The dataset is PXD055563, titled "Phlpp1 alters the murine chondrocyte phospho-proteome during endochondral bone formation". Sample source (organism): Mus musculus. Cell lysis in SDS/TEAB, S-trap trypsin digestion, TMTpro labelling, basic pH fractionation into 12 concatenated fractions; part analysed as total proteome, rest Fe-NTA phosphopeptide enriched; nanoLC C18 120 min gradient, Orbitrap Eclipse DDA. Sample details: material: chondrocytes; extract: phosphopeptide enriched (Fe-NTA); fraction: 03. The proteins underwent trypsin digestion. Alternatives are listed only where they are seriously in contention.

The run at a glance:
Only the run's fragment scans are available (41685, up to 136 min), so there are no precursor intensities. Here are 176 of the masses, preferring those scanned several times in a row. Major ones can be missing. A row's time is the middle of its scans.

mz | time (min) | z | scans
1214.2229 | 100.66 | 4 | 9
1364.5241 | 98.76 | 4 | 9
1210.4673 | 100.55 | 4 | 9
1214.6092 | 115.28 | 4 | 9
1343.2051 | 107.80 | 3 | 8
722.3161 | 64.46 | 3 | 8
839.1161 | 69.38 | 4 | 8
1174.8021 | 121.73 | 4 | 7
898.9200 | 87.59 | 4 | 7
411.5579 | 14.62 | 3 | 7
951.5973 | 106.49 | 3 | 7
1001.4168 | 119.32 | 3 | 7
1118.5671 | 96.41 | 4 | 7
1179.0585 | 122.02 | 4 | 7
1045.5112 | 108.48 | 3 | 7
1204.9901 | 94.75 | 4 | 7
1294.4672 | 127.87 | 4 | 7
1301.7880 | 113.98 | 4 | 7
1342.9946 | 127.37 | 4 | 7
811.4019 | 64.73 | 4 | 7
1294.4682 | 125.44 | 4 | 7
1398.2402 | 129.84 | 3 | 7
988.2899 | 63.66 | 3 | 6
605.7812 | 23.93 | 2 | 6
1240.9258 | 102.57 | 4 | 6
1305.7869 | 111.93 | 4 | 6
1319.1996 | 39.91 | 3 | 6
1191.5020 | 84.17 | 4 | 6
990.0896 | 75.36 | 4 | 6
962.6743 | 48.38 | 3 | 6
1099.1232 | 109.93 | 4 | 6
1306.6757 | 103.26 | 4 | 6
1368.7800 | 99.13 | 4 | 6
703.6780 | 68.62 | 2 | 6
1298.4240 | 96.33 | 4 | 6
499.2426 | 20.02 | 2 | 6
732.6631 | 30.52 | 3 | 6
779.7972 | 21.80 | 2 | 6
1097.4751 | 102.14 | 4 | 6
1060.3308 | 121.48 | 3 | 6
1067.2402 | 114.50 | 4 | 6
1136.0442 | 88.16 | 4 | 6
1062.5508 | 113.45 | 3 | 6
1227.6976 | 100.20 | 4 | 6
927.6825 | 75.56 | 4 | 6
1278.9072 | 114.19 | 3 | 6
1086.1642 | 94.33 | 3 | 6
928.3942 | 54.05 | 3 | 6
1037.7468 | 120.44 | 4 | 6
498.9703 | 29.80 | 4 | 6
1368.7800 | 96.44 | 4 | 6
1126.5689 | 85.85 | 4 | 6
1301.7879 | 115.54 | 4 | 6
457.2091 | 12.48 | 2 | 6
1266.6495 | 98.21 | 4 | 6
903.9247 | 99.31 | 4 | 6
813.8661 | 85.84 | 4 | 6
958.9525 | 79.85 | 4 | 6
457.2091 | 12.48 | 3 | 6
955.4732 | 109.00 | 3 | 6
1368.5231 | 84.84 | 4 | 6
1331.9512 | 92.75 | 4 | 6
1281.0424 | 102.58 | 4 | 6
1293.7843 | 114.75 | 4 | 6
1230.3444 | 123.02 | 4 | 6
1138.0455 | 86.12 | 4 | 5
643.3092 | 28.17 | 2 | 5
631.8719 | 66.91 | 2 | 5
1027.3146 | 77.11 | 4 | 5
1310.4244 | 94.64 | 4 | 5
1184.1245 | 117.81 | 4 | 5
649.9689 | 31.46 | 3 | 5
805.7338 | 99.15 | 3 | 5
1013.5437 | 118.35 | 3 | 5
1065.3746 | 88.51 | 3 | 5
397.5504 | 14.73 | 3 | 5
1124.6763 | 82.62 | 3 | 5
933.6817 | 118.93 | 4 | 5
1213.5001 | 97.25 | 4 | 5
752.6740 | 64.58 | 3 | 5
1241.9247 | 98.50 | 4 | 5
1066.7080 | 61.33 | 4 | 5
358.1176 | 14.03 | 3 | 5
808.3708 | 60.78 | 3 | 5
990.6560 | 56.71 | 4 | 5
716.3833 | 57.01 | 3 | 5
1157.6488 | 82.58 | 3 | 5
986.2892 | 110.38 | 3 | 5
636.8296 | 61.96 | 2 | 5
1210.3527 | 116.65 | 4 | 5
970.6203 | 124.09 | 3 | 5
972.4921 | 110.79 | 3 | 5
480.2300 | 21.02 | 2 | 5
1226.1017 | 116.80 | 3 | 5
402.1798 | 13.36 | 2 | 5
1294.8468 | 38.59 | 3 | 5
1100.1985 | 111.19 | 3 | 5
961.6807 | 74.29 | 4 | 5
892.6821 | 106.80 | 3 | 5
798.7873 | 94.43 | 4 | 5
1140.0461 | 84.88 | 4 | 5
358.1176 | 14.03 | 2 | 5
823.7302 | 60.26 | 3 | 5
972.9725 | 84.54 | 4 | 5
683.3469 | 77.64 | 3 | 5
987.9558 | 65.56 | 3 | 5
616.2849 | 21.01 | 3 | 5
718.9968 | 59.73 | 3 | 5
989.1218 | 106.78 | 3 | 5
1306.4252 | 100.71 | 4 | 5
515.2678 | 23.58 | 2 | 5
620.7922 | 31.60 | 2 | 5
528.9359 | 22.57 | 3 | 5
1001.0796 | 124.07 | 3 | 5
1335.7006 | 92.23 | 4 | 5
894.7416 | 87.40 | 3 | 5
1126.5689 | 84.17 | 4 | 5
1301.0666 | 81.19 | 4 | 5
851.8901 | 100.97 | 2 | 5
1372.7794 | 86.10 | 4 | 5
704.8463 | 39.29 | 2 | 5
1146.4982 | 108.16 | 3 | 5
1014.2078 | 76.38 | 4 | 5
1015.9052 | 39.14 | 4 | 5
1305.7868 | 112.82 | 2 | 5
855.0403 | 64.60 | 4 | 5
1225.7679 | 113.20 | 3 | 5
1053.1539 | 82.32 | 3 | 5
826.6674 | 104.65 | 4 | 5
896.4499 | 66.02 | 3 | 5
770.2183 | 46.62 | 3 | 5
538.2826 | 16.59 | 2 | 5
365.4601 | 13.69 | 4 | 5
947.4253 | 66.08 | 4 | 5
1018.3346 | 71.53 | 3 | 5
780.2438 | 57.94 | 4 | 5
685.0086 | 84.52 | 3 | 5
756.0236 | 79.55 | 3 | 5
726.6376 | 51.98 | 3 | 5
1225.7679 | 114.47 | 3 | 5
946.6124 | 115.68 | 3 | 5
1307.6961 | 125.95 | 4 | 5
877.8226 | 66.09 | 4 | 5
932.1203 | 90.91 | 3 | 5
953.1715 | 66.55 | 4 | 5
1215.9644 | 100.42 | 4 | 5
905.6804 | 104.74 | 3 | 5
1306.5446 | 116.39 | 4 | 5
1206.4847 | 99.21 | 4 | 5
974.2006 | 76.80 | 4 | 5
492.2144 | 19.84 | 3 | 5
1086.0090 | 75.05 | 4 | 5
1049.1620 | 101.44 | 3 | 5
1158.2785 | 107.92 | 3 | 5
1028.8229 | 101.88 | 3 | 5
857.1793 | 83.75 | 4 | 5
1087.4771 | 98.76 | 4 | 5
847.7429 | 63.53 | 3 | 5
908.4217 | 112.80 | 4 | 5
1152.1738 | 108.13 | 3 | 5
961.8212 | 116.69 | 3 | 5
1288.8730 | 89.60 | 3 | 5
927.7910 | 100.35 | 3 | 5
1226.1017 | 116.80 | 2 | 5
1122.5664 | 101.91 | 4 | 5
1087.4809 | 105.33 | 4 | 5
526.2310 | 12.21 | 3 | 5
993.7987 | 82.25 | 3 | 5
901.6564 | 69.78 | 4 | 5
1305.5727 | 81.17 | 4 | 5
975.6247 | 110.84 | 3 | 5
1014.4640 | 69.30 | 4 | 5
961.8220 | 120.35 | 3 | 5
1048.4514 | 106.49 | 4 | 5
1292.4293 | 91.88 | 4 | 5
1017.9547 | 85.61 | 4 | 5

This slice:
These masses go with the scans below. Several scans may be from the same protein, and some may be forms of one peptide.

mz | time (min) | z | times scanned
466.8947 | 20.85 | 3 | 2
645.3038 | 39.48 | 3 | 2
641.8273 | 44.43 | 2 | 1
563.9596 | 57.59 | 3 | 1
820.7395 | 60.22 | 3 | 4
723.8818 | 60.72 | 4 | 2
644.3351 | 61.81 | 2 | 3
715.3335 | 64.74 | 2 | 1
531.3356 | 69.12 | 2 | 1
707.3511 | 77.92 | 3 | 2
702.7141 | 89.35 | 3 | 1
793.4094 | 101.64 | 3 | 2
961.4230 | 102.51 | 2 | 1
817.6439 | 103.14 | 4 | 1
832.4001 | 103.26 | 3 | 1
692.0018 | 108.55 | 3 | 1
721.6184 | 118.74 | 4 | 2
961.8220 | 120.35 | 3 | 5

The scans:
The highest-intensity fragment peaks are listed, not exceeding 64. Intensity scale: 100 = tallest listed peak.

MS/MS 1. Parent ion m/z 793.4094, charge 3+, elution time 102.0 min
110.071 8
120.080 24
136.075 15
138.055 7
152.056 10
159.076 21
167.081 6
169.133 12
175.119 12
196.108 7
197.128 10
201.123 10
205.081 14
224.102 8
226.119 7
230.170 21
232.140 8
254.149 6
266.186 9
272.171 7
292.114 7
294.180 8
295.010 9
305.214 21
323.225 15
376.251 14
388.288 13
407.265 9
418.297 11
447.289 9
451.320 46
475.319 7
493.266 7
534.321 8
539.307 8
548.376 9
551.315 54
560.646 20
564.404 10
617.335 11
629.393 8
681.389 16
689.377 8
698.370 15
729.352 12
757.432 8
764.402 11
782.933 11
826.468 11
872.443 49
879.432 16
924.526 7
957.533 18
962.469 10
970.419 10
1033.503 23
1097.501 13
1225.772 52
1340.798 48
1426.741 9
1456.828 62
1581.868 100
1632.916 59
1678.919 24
Peak labels:
m/z 205.081: y2
m/z 292.114: y3
m/z 698.370: y7
m/z 376.251: b1
m/z 447.289: b2
m/z 534.321: b3
m/z 681.389: b4
m/z 1456.828: b8
m/z 757.432: b9^2+
m/z 120.080: F immonium
m/z 305.214: cleaved tag
Rank 1: [TMTpro]-AASFLK[TMTpro]DDGS[Phospho]PPVLSAD
Est. probability: 99%

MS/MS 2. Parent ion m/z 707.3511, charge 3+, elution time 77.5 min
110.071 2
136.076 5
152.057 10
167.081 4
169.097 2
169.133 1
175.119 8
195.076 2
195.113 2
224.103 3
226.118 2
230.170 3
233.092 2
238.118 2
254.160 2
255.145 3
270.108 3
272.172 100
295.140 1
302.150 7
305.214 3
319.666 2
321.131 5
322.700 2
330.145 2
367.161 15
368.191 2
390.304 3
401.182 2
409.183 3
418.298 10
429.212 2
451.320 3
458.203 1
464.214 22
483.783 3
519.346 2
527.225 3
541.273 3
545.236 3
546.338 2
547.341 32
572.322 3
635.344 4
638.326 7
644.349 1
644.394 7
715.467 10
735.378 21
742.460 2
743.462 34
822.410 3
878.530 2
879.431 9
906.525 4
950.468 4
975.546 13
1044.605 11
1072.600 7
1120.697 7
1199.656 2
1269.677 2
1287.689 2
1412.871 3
Peak labels:
m/z 175.119: y1
m/z 272.172: y2
m/z 541.273: y5
m/z 638.326: y6
m/z 319.666: y6^2+
m/z 735.378: y7
m/z 368.191: y7^2+
m/z 822.410: y8
m/z 879.431: y9
m/z 950.468: y10
m/z 418.298: b1
m/z 547.341: b2
m/z 644.394: b3
m/z 743.462: b4
m/z 906.525: b5
m/z 254.160: y2-H2O
m/z 255.145: y2-NH3
m/z 975.546: b6-H3PO4
m/z 1072.600: b7-H3PO4
m/z 1287.689: b10-H3PO4
m/z 390.304: a1
m/z 519.346: a2
m/z 715.467: a4
m/z 878.530: a5
m/z 169.097: int. PA
m/z 195.113: int. PP
m/z 226.118: int. PAG
m/z 270.108: int. PGD
m/z 367.161: int. PPGD
m/z 464.214: int. PPPGD
m/z 136.076: Y immonium
m/z 305.214: cleaved tag
Rank 1: [TMTpro]-LEPVYS[Phospho]PAGSPPPGDPR
Est. probability: 99%

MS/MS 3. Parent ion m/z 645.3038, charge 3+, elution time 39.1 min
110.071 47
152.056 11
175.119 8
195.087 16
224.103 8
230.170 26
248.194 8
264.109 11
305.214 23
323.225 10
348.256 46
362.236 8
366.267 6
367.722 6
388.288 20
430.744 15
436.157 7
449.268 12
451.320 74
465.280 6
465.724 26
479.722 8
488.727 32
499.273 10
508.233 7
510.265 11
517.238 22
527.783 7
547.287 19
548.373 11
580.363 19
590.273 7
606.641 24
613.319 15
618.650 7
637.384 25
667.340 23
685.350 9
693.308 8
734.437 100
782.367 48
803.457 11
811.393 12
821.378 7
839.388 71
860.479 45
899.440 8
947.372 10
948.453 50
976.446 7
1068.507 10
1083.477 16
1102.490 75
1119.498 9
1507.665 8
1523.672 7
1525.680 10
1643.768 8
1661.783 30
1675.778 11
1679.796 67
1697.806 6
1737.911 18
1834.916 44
Peak labels:
m/z 451.320: y1
m/z 580.363: y2
m/z 637.384: y3
m/z 734.437: y4
m/z 367.722: y4^2+
m/z 362.236: b1
m/z 449.268: b2
m/z 803.457: y5-H2O
m/z 860.479: y6-H2O
m/z 430.744: y6-H2O^2+
m/z 499.273: y7-H2O^2+
m/z 527.783: y8-H2O^2+
m/z 821.378: b6-H3PO4
m/z 479.722: b7-H3PO4^2+
m/z 508.233: b8-H3PO4^2+
m/z 1102.490: b9-H3PO4
m/z 693.308: b12-H3PO4^2+
m/z 110.071: H immonium
m/z 305.214: cleaved tag
Rank 1: [TMTpro]-GSMS[Phospho]N[Deamidated]GHGSPGEK[TMTpro]
Est. probability: 45%

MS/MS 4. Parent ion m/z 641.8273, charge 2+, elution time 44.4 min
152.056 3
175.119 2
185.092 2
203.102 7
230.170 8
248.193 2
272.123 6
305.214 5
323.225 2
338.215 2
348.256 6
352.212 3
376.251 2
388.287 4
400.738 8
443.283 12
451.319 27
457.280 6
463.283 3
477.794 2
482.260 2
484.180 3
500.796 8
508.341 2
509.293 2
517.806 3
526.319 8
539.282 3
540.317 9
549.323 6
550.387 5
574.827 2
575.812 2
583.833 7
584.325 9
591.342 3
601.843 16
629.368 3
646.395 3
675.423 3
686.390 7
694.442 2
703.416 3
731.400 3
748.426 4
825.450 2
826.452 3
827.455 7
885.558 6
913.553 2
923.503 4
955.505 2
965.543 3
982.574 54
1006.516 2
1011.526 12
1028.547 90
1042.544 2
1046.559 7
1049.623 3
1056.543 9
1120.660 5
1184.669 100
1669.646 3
Peak labels:
m/z 203.102: y2
m/z 646.395: b3
m/z 703.416: b4
m/z 352.212: b4^2+
m/z 400.738: b5^2+
m/z 913.553: b6
m/z 457.280: b6^2+
m/z 185.092: y2-H2O
m/z 272.123: y3-H3PO4
m/z 482.260: y5-H3PO4
m/z 539.282: y6-H3PO4
m/z 629.368: b3-NH3
m/z 686.390: b4-NH3
m/z 982.574: b7-H3PO4
m/z 540.317: b8-H3PO4^2+
m/z 675.423: a4
m/z 885.558: a6
m/z 305.214: cleaved tag
Rank 1: [TMTpro]-RANGPLS[Phospho]PS
Est. probability: 98%

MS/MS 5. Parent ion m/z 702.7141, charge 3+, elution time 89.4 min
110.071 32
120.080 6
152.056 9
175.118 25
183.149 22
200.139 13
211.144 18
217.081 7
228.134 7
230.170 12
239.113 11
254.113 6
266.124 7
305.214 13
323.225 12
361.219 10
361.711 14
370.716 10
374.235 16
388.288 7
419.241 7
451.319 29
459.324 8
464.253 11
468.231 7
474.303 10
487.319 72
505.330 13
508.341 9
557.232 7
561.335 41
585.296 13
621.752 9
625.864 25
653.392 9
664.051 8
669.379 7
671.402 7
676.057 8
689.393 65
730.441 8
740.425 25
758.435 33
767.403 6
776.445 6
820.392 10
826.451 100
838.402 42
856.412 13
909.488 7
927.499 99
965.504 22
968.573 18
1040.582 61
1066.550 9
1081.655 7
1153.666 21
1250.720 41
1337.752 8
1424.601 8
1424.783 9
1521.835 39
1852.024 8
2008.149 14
Peak labels:
m/z 175.118: y1
m/z 361.219: y3
m/z 474.303: y4
m/z 561.335: y5
m/z 689.393: y6
m/z 826.451: y7
m/z 927.499: y8
m/z 464.253: y8^2+
m/z 1040.582: y9
m/z 1153.666: y10
m/z 1250.720: y11
m/z 625.864: y11^2+
m/z 1337.752: y12
m/z 669.379: y12^2+
m/z 1424.783: y13
m/z 1521.835: y14
m/z 585.296: b2
m/z 856.412: b5
m/z 1066.550: b7
m/z 909.488: y8-H2O
m/z 487.319: b2-H3PO4
m/z 671.402: b4-H3PO4
m/z 758.435: b5-H3PO4
m/z 838.402: b5-H2O
m/z 968.573: b7-H3PO4
m/z 1081.655: b8-H3PO4
m/z 183.149: int. LP-CO
m/z 211.144: int. LP
m/z 239.113: int. TH
m/z 266.124: int. HQ
m/z 110.071: H immonium
m/z 305.214: cleaved tag
Rank 1: [TMTpro]-S[Phospho]LPSSPLLTHQSISVR
Est. probability: 99%

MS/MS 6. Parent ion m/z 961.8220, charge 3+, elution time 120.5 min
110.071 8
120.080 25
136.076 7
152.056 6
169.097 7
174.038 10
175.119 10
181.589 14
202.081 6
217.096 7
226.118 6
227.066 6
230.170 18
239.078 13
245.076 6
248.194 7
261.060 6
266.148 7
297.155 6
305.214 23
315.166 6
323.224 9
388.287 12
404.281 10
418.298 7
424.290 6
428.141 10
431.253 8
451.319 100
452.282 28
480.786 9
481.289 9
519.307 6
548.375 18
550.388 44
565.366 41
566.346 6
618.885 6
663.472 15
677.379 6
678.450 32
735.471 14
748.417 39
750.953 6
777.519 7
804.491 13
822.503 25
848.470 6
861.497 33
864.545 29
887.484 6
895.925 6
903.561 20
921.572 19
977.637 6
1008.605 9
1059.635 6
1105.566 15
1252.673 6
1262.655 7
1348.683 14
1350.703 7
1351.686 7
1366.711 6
Peak labels:
m/z 451.319: y1
m/z 550.388: y2
m/z 663.472: y3
m/z 777.519: y4
m/z 864.545: y5
m/z 977.637: y6
m/z 452.282: b1
m/z 565.366: b2
m/z 678.450: b3
m/z 735.471: b4
m/z 822.503: b5
m/z 921.572: b6
m/z 1008.605: b7
m/z 1252.673: b9
m/z 1366.711: b10
m/z 804.491: b5-H2O
m/z 903.561: b6-H2O
m/z 424.290: a1
m/z 202.081: int. SN
m/z 227.066: int. ED-H2O
m/z 245.076: int. ED
m/z 297.155: int. ISN-H2O
m/z 315.166: int. ISN
m/z 120.080: F immonium
m/z 305.214: cleaved tag
Rank 1: [TMTpro]-FIIGSVSEDNS[Phospho]EDEISNLVK[TMTpro]
Est. probability: 98%

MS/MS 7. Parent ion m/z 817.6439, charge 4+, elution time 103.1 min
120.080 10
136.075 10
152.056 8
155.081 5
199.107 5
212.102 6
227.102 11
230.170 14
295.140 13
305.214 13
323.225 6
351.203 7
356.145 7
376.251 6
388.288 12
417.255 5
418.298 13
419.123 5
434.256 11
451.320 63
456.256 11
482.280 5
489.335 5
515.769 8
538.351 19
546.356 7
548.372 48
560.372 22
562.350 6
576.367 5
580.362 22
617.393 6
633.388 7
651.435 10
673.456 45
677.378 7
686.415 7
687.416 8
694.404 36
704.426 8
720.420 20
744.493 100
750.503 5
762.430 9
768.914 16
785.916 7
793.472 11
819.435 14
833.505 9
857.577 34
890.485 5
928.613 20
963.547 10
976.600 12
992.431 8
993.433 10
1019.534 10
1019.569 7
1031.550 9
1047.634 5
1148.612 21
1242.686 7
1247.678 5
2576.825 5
Peak labels:
m/z 451.320: y1
m/z 580.362: y2
m/z 694.404: y3
m/z 793.472: y4
m/z 418.298: b1
m/z 489.335: b2
m/z 560.372: b3
m/z 673.456: b4
m/z 744.493: b5
m/z 857.577: b6
m/z 928.613: b7
m/z 562.350: y2-H2O
m/z 677.378: y3-NH3
m/z 199.107: int. TP
m/z 227.102: int. PE
m/z 356.145: int. PEE
m/z 419.123: int. EEC[Carbamidomethyl]
m/z 305.214: cleaved tag
Rank 1: [TMTpro]-LAALALAS[Phospho]SEN[Deamidated]SSTPEEC[Carbamidomethyl]EEVNEK[TMTpro]
Est. probability: 25%
Could also be: [TMTpro]-LAALALASSENSST[Phospho]PEEC[Carbamidomethyl]EEVNEK[TMTpro] isolated at M+1 (confidence 20%); [TMTpro]-LAALALAS[Phospho]SENSSTPEEC[Carbamidomethyl]EEVNEK[TMTpro] isolated at M+1 (confidence 10%); [TMTpro]-LAALALASS[Phospho]ENSSTPEEC[Carbamidomethyl]EEVNEK[TMTpro] isolated at M+1 (confidence 10%)

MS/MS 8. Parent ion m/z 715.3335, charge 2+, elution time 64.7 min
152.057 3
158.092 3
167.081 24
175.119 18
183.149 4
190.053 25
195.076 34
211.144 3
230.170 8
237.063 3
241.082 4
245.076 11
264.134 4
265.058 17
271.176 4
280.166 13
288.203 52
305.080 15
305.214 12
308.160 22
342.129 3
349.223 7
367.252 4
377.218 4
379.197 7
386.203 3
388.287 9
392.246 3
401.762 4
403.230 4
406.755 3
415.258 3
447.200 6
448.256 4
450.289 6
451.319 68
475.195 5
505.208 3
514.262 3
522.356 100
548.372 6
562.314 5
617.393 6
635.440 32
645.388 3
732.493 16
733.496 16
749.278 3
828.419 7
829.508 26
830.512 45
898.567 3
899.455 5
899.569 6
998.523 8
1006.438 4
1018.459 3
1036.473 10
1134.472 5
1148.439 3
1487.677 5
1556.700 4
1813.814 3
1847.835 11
Peak labels:
m/z 451.319: y1
m/z 522.356: y2
m/z 635.440: y3
m/z 732.493: y4
m/z 190.053: b1
m/z 305.080: b2
m/z 898.567: y6-H3PO4
m/z 241.082: b2-CH4SO
m/z 342.129: int. DEP
m/z 475.195: int. PS[Phospho]PL
m/z 305.214: cleaved tag
Rank 1: [Acetyl]-M[Oxidation]DEPS[Phospho]PLAK[TMTpro]
Est. probability: 99%

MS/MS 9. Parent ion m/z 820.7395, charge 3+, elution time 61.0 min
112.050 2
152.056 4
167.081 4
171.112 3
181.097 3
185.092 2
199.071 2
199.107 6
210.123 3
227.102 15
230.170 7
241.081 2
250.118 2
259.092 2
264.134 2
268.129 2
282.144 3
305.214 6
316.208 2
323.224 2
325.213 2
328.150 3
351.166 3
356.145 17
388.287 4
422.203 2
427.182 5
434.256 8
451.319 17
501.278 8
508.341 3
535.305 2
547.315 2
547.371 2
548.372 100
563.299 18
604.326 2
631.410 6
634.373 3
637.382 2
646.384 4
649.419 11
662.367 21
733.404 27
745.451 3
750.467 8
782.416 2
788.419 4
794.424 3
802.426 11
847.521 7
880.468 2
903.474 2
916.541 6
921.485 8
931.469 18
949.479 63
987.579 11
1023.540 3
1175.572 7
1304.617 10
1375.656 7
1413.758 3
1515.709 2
Peak labels:
m/z 451.319: y1
m/z 548.372: y2
m/z 649.419: y3
m/z 325.213: y3^2+
m/z 750.467: y4
m/z 847.521: y5
m/z 434.256: b1
m/z 563.299: b2
m/z 662.367: b3
m/z 733.404: b4
m/z 949.479: b6
m/z 1175.572: b8
m/z 1304.617: b9
m/z 1375.656: b10
m/z 631.410: y3-H2O
m/z 316.208: y3-H2O^2+
m/z 916.541: y6-H3PO4
m/z 987.579: y7-H3PO4
m/z 1413.758: y11-H3PO4
m/z 802.426: b5-H2O
m/z 931.469: b6-H2O
m/z 1515.709: b12-H3PO4
m/z 535.305: a2
m/z 634.373: a3
m/z 921.485: a6
m/z 171.112: int. VA
m/z 181.097: int. PT-H2O
m/z 199.107: int. PT
m/z 227.102: int. EP
m/z 241.081: int. EE-H2O
m/z 259.092: int. EE
m/z 356.145: int. EPE
m/z 427.182: int. PEEA
m/z 305.214: cleaved tag
Rank 1: [TMTpro]-EEVASEPEEAAS[Phospho]PTTPK[TMTpro]
Est. probability: 99%

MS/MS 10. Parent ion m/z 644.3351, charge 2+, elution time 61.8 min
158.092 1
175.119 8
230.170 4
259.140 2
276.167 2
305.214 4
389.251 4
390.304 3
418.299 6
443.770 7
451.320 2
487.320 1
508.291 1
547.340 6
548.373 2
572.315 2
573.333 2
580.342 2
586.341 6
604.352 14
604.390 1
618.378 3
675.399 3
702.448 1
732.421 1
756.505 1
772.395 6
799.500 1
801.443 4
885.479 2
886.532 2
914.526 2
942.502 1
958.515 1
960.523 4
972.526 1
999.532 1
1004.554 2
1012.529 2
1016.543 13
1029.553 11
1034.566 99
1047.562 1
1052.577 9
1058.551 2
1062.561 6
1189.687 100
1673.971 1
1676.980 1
Peak labels:
m/z 175.119: y1
m/z 276.167: y2
m/z 389.251: y3
m/z 418.299: b1
m/z 547.340: b2
m/z 618.378: b3
m/z 675.399: b4
m/z 732.421: b5
m/z 158.092: y1-NH3
m/z 259.140: y2-NH3
m/z 572.315: y6-H3PO4
m/z 772.395: y8-H3PO4
m/z 801.443: b6-H3PO4
m/z 914.526: b7-H3PO4
m/z 390.304: a1
m/z 305.214: cleaved tag
Rank 1: [TMTpro]-LEAGGS[Phospho]LTR
Est. probability: 90%

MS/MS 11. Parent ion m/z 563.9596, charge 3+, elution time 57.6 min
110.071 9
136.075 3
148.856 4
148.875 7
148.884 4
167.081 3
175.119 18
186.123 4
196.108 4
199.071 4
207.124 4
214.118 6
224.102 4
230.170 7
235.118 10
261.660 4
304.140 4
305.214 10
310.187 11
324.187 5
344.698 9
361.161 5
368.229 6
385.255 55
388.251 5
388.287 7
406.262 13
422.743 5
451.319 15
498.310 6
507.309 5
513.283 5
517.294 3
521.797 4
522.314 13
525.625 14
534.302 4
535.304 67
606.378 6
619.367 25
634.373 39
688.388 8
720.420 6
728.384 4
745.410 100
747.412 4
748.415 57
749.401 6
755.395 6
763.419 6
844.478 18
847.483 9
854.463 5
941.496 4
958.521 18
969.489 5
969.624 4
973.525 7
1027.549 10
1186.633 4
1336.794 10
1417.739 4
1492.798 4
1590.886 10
Peak labels:
m/z 175.119: y1
m/z 385.255: y3
m/z 522.314: y4
m/z 261.660: y4^2+
m/z 619.367: y5
m/z 310.187: y5^2+
m/z 406.262: b1
m/z 535.304: b2
m/z 634.373: b3
m/z 748.415: b4
m/z 847.483: b5
m/z 368.229: y3-NH3
m/z 688.388: y6-H3PO4
m/z 344.698: y6-H3PO4^2+
m/z 745.410: y7-H3PO4
m/z 844.478: y8-H3PO4
m/z 422.743: y8-H3PO4^2+
m/z 958.521: y9-H3PO4
m/z 1186.633: y11-H3PO4
m/z 517.294: b2-H2O
m/z 973.525: b7-H3PO4
m/z 507.309: a2
m/z 606.378: a3
m/z 720.420: a4
m/z 186.123: int. VN-CO
m/z 207.124: int. PH-CO
m/z 214.118: int. VN
m/z 235.118: int. PH
m/z 110.071: H immonium
m/z 305.214: cleaved tag
Rank 1: [TMTpro]-TEVNVGS[Phospho]PHPLR
Est. probability: 99%

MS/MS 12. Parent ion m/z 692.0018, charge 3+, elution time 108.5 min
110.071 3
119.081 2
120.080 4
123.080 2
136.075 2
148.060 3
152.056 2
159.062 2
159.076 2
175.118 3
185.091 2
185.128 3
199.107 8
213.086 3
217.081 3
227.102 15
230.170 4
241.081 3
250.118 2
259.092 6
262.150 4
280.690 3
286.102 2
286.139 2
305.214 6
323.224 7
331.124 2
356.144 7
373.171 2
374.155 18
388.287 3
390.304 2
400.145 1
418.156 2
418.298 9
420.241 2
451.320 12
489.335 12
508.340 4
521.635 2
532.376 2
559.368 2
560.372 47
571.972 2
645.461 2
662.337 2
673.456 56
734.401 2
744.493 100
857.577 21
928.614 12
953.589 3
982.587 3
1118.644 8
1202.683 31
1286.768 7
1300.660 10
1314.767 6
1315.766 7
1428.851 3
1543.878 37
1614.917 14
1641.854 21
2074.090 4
Peak labels:
m/z 148.060: y1
m/z 374.155: y3
m/z 418.298: b1
m/z 489.335: b2
m/z 560.372: b3
m/z 673.456: b4
m/z 744.493: b5
m/z 857.577: b6
m/z 928.614: b7
m/z 259.092: y2-H2O
m/z 356.144: y3-H2O
m/z 390.304: a1
m/z 532.376: a3
m/z 645.461: a4
m/z 159.076: int. AS
m/z 185.128: int. AL
m/z 199.107: int. PE-CO
m/z 217.081: int. SE
m/z 227.102: int. PE
m/z 331.124: int. SEN
m/z 418.156: int. SSEN
m/z 305.214: cleaved tag
Rank 1: [TMTpro]-LAALALASSENSST[Phospho]PEE
Est. probability: 35%
Could also be: [TMTpro]-LAALALASSENSS[Phospho]TPEE (confidence 20%); [TMTpro]-LAALALASSENS[Phospho]STPEE (confidence 15%); [TMTpro]-LAALALASS[Phospho]ENSSTPEE (confidence 15%)
These differ only in where the modification sits.

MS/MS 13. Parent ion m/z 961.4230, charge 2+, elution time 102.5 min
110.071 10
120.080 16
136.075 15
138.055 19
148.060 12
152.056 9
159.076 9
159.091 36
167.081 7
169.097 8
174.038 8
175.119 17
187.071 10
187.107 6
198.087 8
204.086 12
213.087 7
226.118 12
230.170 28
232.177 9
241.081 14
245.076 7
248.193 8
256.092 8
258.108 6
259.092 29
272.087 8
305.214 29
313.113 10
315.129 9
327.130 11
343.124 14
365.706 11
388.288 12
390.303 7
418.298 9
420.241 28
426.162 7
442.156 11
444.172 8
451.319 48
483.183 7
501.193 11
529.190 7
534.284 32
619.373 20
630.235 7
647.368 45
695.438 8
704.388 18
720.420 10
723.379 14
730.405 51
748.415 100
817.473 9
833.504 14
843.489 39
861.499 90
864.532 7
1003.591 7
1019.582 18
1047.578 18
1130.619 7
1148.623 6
Peak labels:
m/z 148.060: y1
m/z 420.241: b1
m/z 534.284: b2
m/z 647.368: b3
m/z 748.415: b4
m/z 861.499: b5
m/z 1047.578: b6
m/z 1148.623: b7
m/z 259.092: y2-H2O
m/z 730.405: b4-H2O
m/z 843.489: b5-H2O
m/z 1130.619: b7-H2O
m/z 619.373: a3
m/z 720.420: a4
m/z 833.504: a5
m/z 1019.582: a6
m/z 159.076: int. GE-CO
m/z 187.071: int. GE
m/z 258.108: int. AGE
m/z 159.091: W immonium
m/z 305.214: cleaved tag
Rank 1: [TMTpro]-DNLTLWTSDS[Phospho]AGEE
Est. probability: 60%
Could also be: [TMTpro]-DNLTLWTS[Phospho]DSAGEE (confidence 35%)
These differ only in where the modification sits.

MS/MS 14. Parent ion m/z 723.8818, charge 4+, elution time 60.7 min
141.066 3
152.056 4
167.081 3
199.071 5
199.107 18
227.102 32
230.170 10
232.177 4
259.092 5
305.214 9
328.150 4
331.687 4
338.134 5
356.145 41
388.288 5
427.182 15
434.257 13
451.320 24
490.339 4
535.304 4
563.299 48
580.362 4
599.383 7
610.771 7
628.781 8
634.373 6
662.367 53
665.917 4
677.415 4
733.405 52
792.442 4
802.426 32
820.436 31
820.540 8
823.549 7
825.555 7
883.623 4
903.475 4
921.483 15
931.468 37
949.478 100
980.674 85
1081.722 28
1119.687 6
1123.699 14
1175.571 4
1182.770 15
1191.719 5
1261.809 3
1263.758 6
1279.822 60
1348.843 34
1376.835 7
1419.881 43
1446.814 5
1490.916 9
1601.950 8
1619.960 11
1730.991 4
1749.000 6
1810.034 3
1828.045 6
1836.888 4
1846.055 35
Compared with scan 9, the neutral mass is about 432.30 Da heavier. The peaks in common include scan 9's b1, b2, b3, b4, b6, b8 and y1. Shifted by that mass: scan 9's y2 to 980.674 (y3 here), y3 to 1081.722 (y4 here), y4 to 1182.770 (y5 here), y5 to 1279.822 (y6 here).
Peak labels:
m/z 451.320: y1
m/z 883.623: y2
m/z 980.674: y3
m/z 1081.722: y4
m/z 1182.770: y5
m/z 1279.822: y6
m/z 1446.814: y7
m/z 434.257: b1
m/z 563.299: b2
m/z 662.367: b3
m/z 733.405: b4
m/z 820.436: b5
m/z 949.478: b6
m/z 1175.571: b8
m/z 1261.809: y6-H2O
m/z 1348.843: y7-H3PO4
m/z 1419.881: y8-H3PO4
m/z 1490.916: y9-H3PO4
m/z 1619.960: y10-H3PO4
m/z 1749.000: y11-H3PO4
m/z 1846.055: y12-H3PO4
m/z 802.426: b5-H2O
m/z 931.468: b6-H2O
m/z 535.304: a2
m/z 634.373: a3
m/z 792.442: a5
m/z 921.483: a6
m/z 199.107: int. PT
m/z 227.102: int. EP
m/z 259.092: int. EE
m/z 338.134: int. EPE-H2O
m/z 356.145: int. EPE
m/z 427.182: int. PEEA
m/z 305.214: cleaved tag
Rank 1: [TMTpro]-EEVASEPEEAAS[Phospho]PTTPK[TMTpro]K[TMTpro]
Est. probability: 99%

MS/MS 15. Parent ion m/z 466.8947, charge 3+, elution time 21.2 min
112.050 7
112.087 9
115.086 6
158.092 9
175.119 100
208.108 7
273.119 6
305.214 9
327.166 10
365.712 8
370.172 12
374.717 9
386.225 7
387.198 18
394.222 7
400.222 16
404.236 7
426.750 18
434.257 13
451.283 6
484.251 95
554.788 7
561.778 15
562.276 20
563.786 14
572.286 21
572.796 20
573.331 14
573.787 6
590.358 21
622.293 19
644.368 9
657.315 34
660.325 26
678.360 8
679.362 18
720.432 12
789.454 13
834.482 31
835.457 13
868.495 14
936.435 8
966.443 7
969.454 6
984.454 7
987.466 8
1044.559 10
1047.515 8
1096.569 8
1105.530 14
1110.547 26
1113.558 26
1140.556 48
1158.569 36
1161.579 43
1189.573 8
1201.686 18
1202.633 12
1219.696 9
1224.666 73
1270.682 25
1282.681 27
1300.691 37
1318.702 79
Peak labels:
m/z 175.119: y1
m/z 387.198: y3
m/z 484.251: y4
m/z 434.257: b1
m/z 590.358: b2
m/z 374.717: b4^2+
m/z 158.092: y1-NH3
m/z 273.119: y2-NH3
m/z 370.172: y3-NH3
m/z 573.331: b2-NH3
m/z 644.368: b3-NH3
m/z 365.712: b4-H2O^2+
m/z 112.087: R-NH3 immonium
m/z 305.214: cleaved tag
Rank 1: [TMTpro]-ERASS[Phospho]PPDR
Est. probability: 85%
Could also be: [TMTpro]-ERAS[Phospho]SPPDR (confidence 15%)
These differ only in where the modification sits.

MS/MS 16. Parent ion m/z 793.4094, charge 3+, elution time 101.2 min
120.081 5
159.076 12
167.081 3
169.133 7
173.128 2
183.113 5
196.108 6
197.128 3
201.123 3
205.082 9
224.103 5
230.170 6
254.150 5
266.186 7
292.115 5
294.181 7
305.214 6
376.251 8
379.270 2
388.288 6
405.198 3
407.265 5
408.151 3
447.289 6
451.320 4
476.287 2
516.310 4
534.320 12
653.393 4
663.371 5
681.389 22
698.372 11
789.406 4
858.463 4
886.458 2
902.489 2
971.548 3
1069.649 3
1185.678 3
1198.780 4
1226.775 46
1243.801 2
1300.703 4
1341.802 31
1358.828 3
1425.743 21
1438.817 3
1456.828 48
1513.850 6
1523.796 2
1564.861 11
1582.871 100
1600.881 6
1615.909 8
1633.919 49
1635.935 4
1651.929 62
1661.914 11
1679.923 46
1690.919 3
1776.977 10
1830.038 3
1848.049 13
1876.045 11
The same precursor as scan 1. Recurring here: that scan's b1, b2, b3, b4, b8, y2, y3 and y7.
Peak labels:
m/z 205.082: y2
m/z 292.115: y3
m/z 405.198: y4
m/z 698.372: y7
m/z 376.251: b1
m/z 447.289: b2
m/z 534.320: b3
m/z 681.389: b4
m/z 1226.775: b6
m/z 1341.802: b7
m/z 1456.828: b8
m/z 1513.850: b9
m/z 516.310: b3-H2O
m/z 1438.817: b8-H2O
m/z 1582.871: b10-H3PO4
m/z 1679.923: b11-H3PO4
m/z 1776.977: b12-H3PO4
m/z 1876.045: b13-H3PO4
m/z 653.393: a4
m/z 1198.780: a6
m/z 159.076: int. AS
m/z 169.133: int. PV-CO
m/z 173.128: int. LS-CO
m/z 183.113: int. LS-H2O
m/z 197.128: int. PV
m/z 201.123: int. LS
m/z 294.181: int. PPV
m/z 407.265: int. PPVL
m/z 120.081: F immonium
m/z 305.214: cleaved tag
Rank 1: [TMTpro]-AASFLK[TMTpro]DDGS[Phospho]PPVLSAD
Est. probability: 99%

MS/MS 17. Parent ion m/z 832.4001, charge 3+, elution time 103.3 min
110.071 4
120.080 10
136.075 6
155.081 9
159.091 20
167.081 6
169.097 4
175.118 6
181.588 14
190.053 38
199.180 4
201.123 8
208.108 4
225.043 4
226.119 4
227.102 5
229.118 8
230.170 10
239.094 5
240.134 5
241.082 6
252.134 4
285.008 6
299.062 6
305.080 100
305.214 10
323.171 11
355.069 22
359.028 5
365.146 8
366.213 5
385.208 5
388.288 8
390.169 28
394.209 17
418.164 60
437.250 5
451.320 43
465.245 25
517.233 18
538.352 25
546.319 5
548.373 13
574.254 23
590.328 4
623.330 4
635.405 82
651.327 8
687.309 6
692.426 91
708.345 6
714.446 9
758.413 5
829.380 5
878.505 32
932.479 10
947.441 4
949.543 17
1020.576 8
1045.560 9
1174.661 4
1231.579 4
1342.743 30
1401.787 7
Peak labels:
m/z 451.320: y1
m/z 538.352: y2
m/z 635.405: y3
m/z 692.426: y4
m/z 878.505: y5
m/z 949.543: y6
m/z 1020.576: y7
m/z 1342.743: y11
m/z 190.053: b1
m/z 305.080: b2
m/z 418.164: b3
m/z 517.233: b4
m/z 574.254: b5
m/z 241.082: b2-CH4SO
m/z 829.380: b8-H3PO4
m/z 390.169: a3
m/z 155.081: int. PG
m/z 169.097: int. PA
m/z 201.123: int. DL-CO
m/z 226.119: int. GPA
m/z 227.102: int. PE
m/z 229.118: int. DL
m/z 240.134: int. PAA
m/z 252.134: int. PGP
m/z 323.171: int. PGPA
m/z 385.208: int. DLVG
m/z 394.209: int. PGPAA
m/z 465.245: int. PGPAAA
m/z 159.091: W immonium
m/z 305.214: cleaved tag
Rank 1: [Acetyl]-M[Oxidation]DLVGVSS[Phospho]PEPGPAAAWGPSK[TMTpro]
Est. probability: 65%
Could also be: [Acetyl]-M[Oxidation]DLVGVS[Phospho]SPEPGPAAAWGPSK[TMTpro] (confidence 35%)
These differ only in where the modification sits.

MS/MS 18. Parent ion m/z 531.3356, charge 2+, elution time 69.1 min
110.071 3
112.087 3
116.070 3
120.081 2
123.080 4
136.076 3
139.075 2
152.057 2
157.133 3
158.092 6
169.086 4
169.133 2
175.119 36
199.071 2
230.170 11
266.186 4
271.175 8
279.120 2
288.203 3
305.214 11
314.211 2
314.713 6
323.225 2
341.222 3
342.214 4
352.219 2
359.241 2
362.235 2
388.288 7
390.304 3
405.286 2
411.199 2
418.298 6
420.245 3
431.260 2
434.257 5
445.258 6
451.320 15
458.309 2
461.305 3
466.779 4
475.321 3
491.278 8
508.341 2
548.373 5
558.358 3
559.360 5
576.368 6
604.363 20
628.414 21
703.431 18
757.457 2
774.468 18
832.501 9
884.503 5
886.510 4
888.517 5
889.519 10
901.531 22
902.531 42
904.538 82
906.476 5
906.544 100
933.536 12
Peak labels:
m/z 175.119: y1
m/z 288.203: y2
m/z 359.241: y3
m/z 458.309: y4
m/z 628.414: y6
m/z 314.713: y6^2+
m/z 434.257: b1
m/z 491.278: b2
m/z 604.363: b3
m/z 703.431: b4
m/z 774.468: b5
m/z 158.092: y1-NH3
m/z 271.175: y2-NH3
m/z 342.214: y3-NH3
m/z 576.368: a3
m/z 112.087: R-NH3 immonium
m/z 305.214: cleaved tag
Rank 1: [TMTpro]-EGIVALR
Est. probability: 99%

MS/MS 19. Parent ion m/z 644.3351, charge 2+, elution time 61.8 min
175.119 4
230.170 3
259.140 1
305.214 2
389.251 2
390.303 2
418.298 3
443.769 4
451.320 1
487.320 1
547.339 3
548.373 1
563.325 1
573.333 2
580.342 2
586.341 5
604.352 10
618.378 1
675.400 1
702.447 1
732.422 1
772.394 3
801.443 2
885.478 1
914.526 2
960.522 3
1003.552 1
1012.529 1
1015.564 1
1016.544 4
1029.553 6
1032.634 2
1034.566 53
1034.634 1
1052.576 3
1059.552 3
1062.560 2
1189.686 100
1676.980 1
Same precursor as scan 10 and at about the same time. Recurring here: that scan's b1, b2, b3, b4, b5, y1 and y3.
Peak labels:
m/z 175.119: y1
m/z 389.251: y3
m/z 418.298: b1
m/z 547.339: b2
m/z 618.378: b3
m/z 675.400: b4
m/z 732.422: b5
m/z 259.140: y2-NH3
m/z 772.394: y8-H3PO4
m/z 801.443: b6-H3PO4
m/z 914.526: b7-H3PO4
m/z 390.303: a1
m/z 305.214: cleaved tag
Rank 1: [TMTpro]-LEAGGS[Phospho]LTR
Est. probability: 90%

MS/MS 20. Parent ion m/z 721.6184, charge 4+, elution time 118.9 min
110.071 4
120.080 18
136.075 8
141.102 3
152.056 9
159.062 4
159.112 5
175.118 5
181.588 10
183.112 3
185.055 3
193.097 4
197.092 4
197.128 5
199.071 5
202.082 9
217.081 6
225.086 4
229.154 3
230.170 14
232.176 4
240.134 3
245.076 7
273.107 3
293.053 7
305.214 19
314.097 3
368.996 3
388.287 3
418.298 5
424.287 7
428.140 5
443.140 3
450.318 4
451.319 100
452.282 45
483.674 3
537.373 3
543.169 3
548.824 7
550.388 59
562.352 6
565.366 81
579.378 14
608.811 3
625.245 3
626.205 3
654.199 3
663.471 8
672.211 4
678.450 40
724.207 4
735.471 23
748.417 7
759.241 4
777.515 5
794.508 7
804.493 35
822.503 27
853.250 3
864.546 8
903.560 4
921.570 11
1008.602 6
Same neutral mass as scan 6, in a different charge state, but 2 min earlier. The peaks in common include scan 6's b5, b6, b7, y1, y2, y3, y4 and y5.
Peak labels:
m/z 451.319: y1
m/z 550.388: y2
m/z 663.471: y3
m/z 777.515: y4
m/z 864.546: y5
m/z 452.282: b1
m/z 565.366: b2
m/z 678.450: b3
m/z 735.471: b4
m/z 822.503: b5
m/z 921.570: b6
m/z 1008.602: b7
m/z 804.493: b5-H2O
m/z 903.560: b6-H2O
m/z 424.287: a1
m/z 537.373: a2
m/z 794.508: a5
m/z 199.071: int. SE-H2O
m/z 202.082: int. SN
m/z 217.081: int. SE
m/z 245.076: int. ED
m/z 120.080: F immonium
m/z 305.214: cleaved tag
Rank 1: [TMTpro]-FIIGSVSEDNS[Phospho]EDEISNLVK[TMTpro]
Est. probability: 85%
Could also be: [TMTpro]-FIIGSVS[Phospho]EDNSEDEISNLVK[TMTpro] (confidence 10%)
These differ only in where the modification sits.

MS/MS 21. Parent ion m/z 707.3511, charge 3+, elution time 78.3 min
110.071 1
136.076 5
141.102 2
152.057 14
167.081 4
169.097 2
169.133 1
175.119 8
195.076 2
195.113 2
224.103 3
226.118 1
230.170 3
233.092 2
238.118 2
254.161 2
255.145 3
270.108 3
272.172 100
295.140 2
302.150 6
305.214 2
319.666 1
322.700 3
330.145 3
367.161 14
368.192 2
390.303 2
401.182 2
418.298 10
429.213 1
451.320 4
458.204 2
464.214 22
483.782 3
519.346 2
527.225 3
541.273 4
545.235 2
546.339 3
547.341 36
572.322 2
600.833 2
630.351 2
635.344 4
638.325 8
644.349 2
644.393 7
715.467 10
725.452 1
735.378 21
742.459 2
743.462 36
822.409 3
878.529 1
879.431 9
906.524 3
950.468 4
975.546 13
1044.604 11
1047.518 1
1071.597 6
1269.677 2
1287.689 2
The same precursor as scan 2. Shared peaks include that scan's y5, y6, y6^2+, y7, y7^2+, y8, y9 and y10.
Peak labels:
m/z 175.119: y1
m/z 272.172: y2
m/z 541.273: y5
m/z 638.325: y6
m/z 319.666: y6^2+
m/z 735.378: y7
m/z 368.192: y7^2+
m/z 822.409: y8
m/z 879.431: y9
m/z 950.468: y10
m/z 1047.518: y11
m/z 418.298: b1
m/z 547.341: b2
m/z 644.393: b3
m/z 743.462: b4
m/z 906.524: b5
m/z 254.161: y2-H2O
m/z 255.145: y2-NH3
m/z 725.452: b4-H2O
m/z 975.546: b6-H3PO4
m/z 1287.689: b10-H3PO4
m/z 390.303: a1
m/z 519.346: a2
m/z 715.467: a4
m/z 878.529: a5
m/z 141.102: int. PA-CO
m/z 169.097: int. PA
m/z 195.113: int. PP
m/z 226.118: int. PAG
m/z 270.108: int. PGD
m/z 367.161: int. PPGD
m/z 464.214: int. PPPGD
m/z 136.076: Y immonium
m/z 305.214: cleaved tag
Rank 1: [TMTpro]-LEPVYS[Phospho]PAGSPPPGDPR
Est. probability: 99%

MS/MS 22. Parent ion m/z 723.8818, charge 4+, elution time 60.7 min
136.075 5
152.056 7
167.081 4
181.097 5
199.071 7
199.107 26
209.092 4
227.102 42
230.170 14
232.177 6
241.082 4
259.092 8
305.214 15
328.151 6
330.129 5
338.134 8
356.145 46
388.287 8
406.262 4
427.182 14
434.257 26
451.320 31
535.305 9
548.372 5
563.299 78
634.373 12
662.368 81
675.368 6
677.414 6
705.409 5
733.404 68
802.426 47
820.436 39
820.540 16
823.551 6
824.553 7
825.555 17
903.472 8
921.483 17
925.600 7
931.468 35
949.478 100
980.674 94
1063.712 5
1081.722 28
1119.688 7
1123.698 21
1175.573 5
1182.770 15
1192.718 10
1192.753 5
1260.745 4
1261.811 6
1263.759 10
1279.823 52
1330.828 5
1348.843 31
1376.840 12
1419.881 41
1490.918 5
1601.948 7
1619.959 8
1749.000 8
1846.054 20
The same precursor as scan 14 and at about the same time. The peaks in common include that scan's b5, b6, b8, y1, y3, y4, y5 and y6.
Peak labels:
m/z 451.320: y1
m/z 980.674: y3
m/z 1081.722: y4
m/z 1182.770: y5
m/z 1279.823: y6
m/z 434.257: b1
m/z 563.299: b2
m/z 662.368: b3
m/z 733.404: b4
m/z 820.436: b5
m/z 949.478: b6
m/z 1175.573: b8
m/z 1063.712: y4-H2O
m/z 1261.811: y6-H2O
m/z 1348.843: y7-H3PO4
m/z 1419.881: y8-H3PO4
m/z 1490.918: y9-H3PO4
m/z 1619.959: y10-H3PO4
m/z 1749.000: y11-H3PO4
m/z 1846.054: y12-H3PO4
m/z 802.426: b5-H2O
m/z 931.468: b6-H2O
m/z 406.262: a1
m/z 535.305: a2
m/z 634.373: a3
m/z 705.409: a4
m/z 921.483: a6
m/z 181.097: int. PT-H2O
m/z 199.107: int. PT
m/z 209.092: int. EP-H2O
m/z 227.102: int. EP
m/z 241.082: int. EE-H2O
m/z 259.092: int. EE
m/z 330.129: int. EEA
m/z 338.134: int. EPE-H2O
m/z 356.145: int. EPE
m/z 427.182: int. PEEA
m/z 305.214: cleaved tag
Rank 1: [TMTpro]-EEVASEPEEAAS[Phospho]PTTPK[TMTpro]K[TMTpro]
Est. probability: 99%

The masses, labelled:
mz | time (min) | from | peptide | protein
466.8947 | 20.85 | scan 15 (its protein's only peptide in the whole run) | [TMTpro]-ERASS[Phospho]PPDR (site uncertain) | Arglu1 (rests on one peptide)
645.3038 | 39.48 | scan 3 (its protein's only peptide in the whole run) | [TMTpro]-GSMS[Phospho]N[Deamidated]GHGSPGEK[TMTpro] (only a guess) | Nab2, if the peptide is right (rests on one peptide)
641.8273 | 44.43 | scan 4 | [TMTpro]-RANGPLS[Phospho]PS | Rps6ka4
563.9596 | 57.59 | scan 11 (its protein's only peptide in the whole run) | [TMTpro]-TEVNVGS[Phospho]PHPLR | Polk (rests on one peptide)
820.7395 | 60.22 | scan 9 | [TMTpro]-EEVASEPEEAAS[Phospho]PTTPK[TMTpro] | Nop56
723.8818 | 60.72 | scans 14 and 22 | [TMTpro]-EEVASEPEEAAS[Phospho]PTTPK[TMTpro]K[TMTpro] | Nop56
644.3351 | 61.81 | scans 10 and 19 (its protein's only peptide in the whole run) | [TMTpro]-LEAGGS[Phospho]LTR | Itgb4 (rests on one peptide)
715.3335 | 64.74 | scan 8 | [Acetyl]-M[Oxidation]DEPS[Phospho]PLAK[TMTpro] | Acaca
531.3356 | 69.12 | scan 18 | [TMTpro]-EGIVALR | Cct6a
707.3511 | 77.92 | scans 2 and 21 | [TMTpro]-LEPVYS[Phospho]PAGSPPPGDPR | Rps6ka4
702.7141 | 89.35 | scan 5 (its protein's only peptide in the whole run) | [TMTpro]-S[Phospho]LPSSPLLTHQSISVR | Tanc2 (rests on one peptide)
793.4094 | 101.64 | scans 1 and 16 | [TMTpro]-AASFLK[TMTpro]DDGS[Phospho]PPVLSAD | Riok3
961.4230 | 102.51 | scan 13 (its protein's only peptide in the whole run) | [TMTpro]-DNLTLWTSDS[Phospho]AGEE (site uncertain) | Ywhaq (rests on one peptide)
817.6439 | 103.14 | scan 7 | [TMTpro]-LAALALAS[Phospho]SEN[Deamidated]SSTPEEC[Carbamidomethyl]EEVNEK[TMTpro] (only a guess) | Nop56, if the peptide is right
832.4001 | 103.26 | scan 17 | [Acetyl]-M[Oxidation]DLVGVSS[Phospho]PEPGPAAAWGPSK[TMTpro] (site uncertain) | Riok3
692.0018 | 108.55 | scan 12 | [TMTpro]-LAALALASSENSST[Phospho]PEE (site uncertain) | Nop56
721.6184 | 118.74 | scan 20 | [TMTpro]-FIIGSVSEDNS[Phospho]EDEISNLVK[TMTpro] (site uncertain) | Acaca
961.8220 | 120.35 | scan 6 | [TMTpro]-FIIGSVSEDNS[Phospho]EDEISNLVK[TMTpro] | Acaca

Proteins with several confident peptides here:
- Scans 1, 16 and 17: 2 peptides of Serine/threonine-protein kinase RIO3 (Riok3, Q9DBU3). These scans cover residues 1-21 and 503-519 of its 519 residues.
- Scans 2, 4 and 21: 2 peptides of Ribosomal protein S6 kinase alpha-4 (Rps6ka4, Q9Z2B9). These scans cover residues 338-354 and 765-773 of its 773 residues.
- Scans 6, 8 and 20: 2 peptides of Acetyl-CoA carboxylase 1 (Acaca, Q5SWU9). These scans cover residues 1-9 and 19-38 of its 2345 residues.
- Scans 9, 12, 14 and 22: 3 peptides of Nucleolar protein 56 (Nop56, Q9D6Z1). These scans cover residues 454-470 and 532-549 of its 580 residues. Scan 7 may belong here too.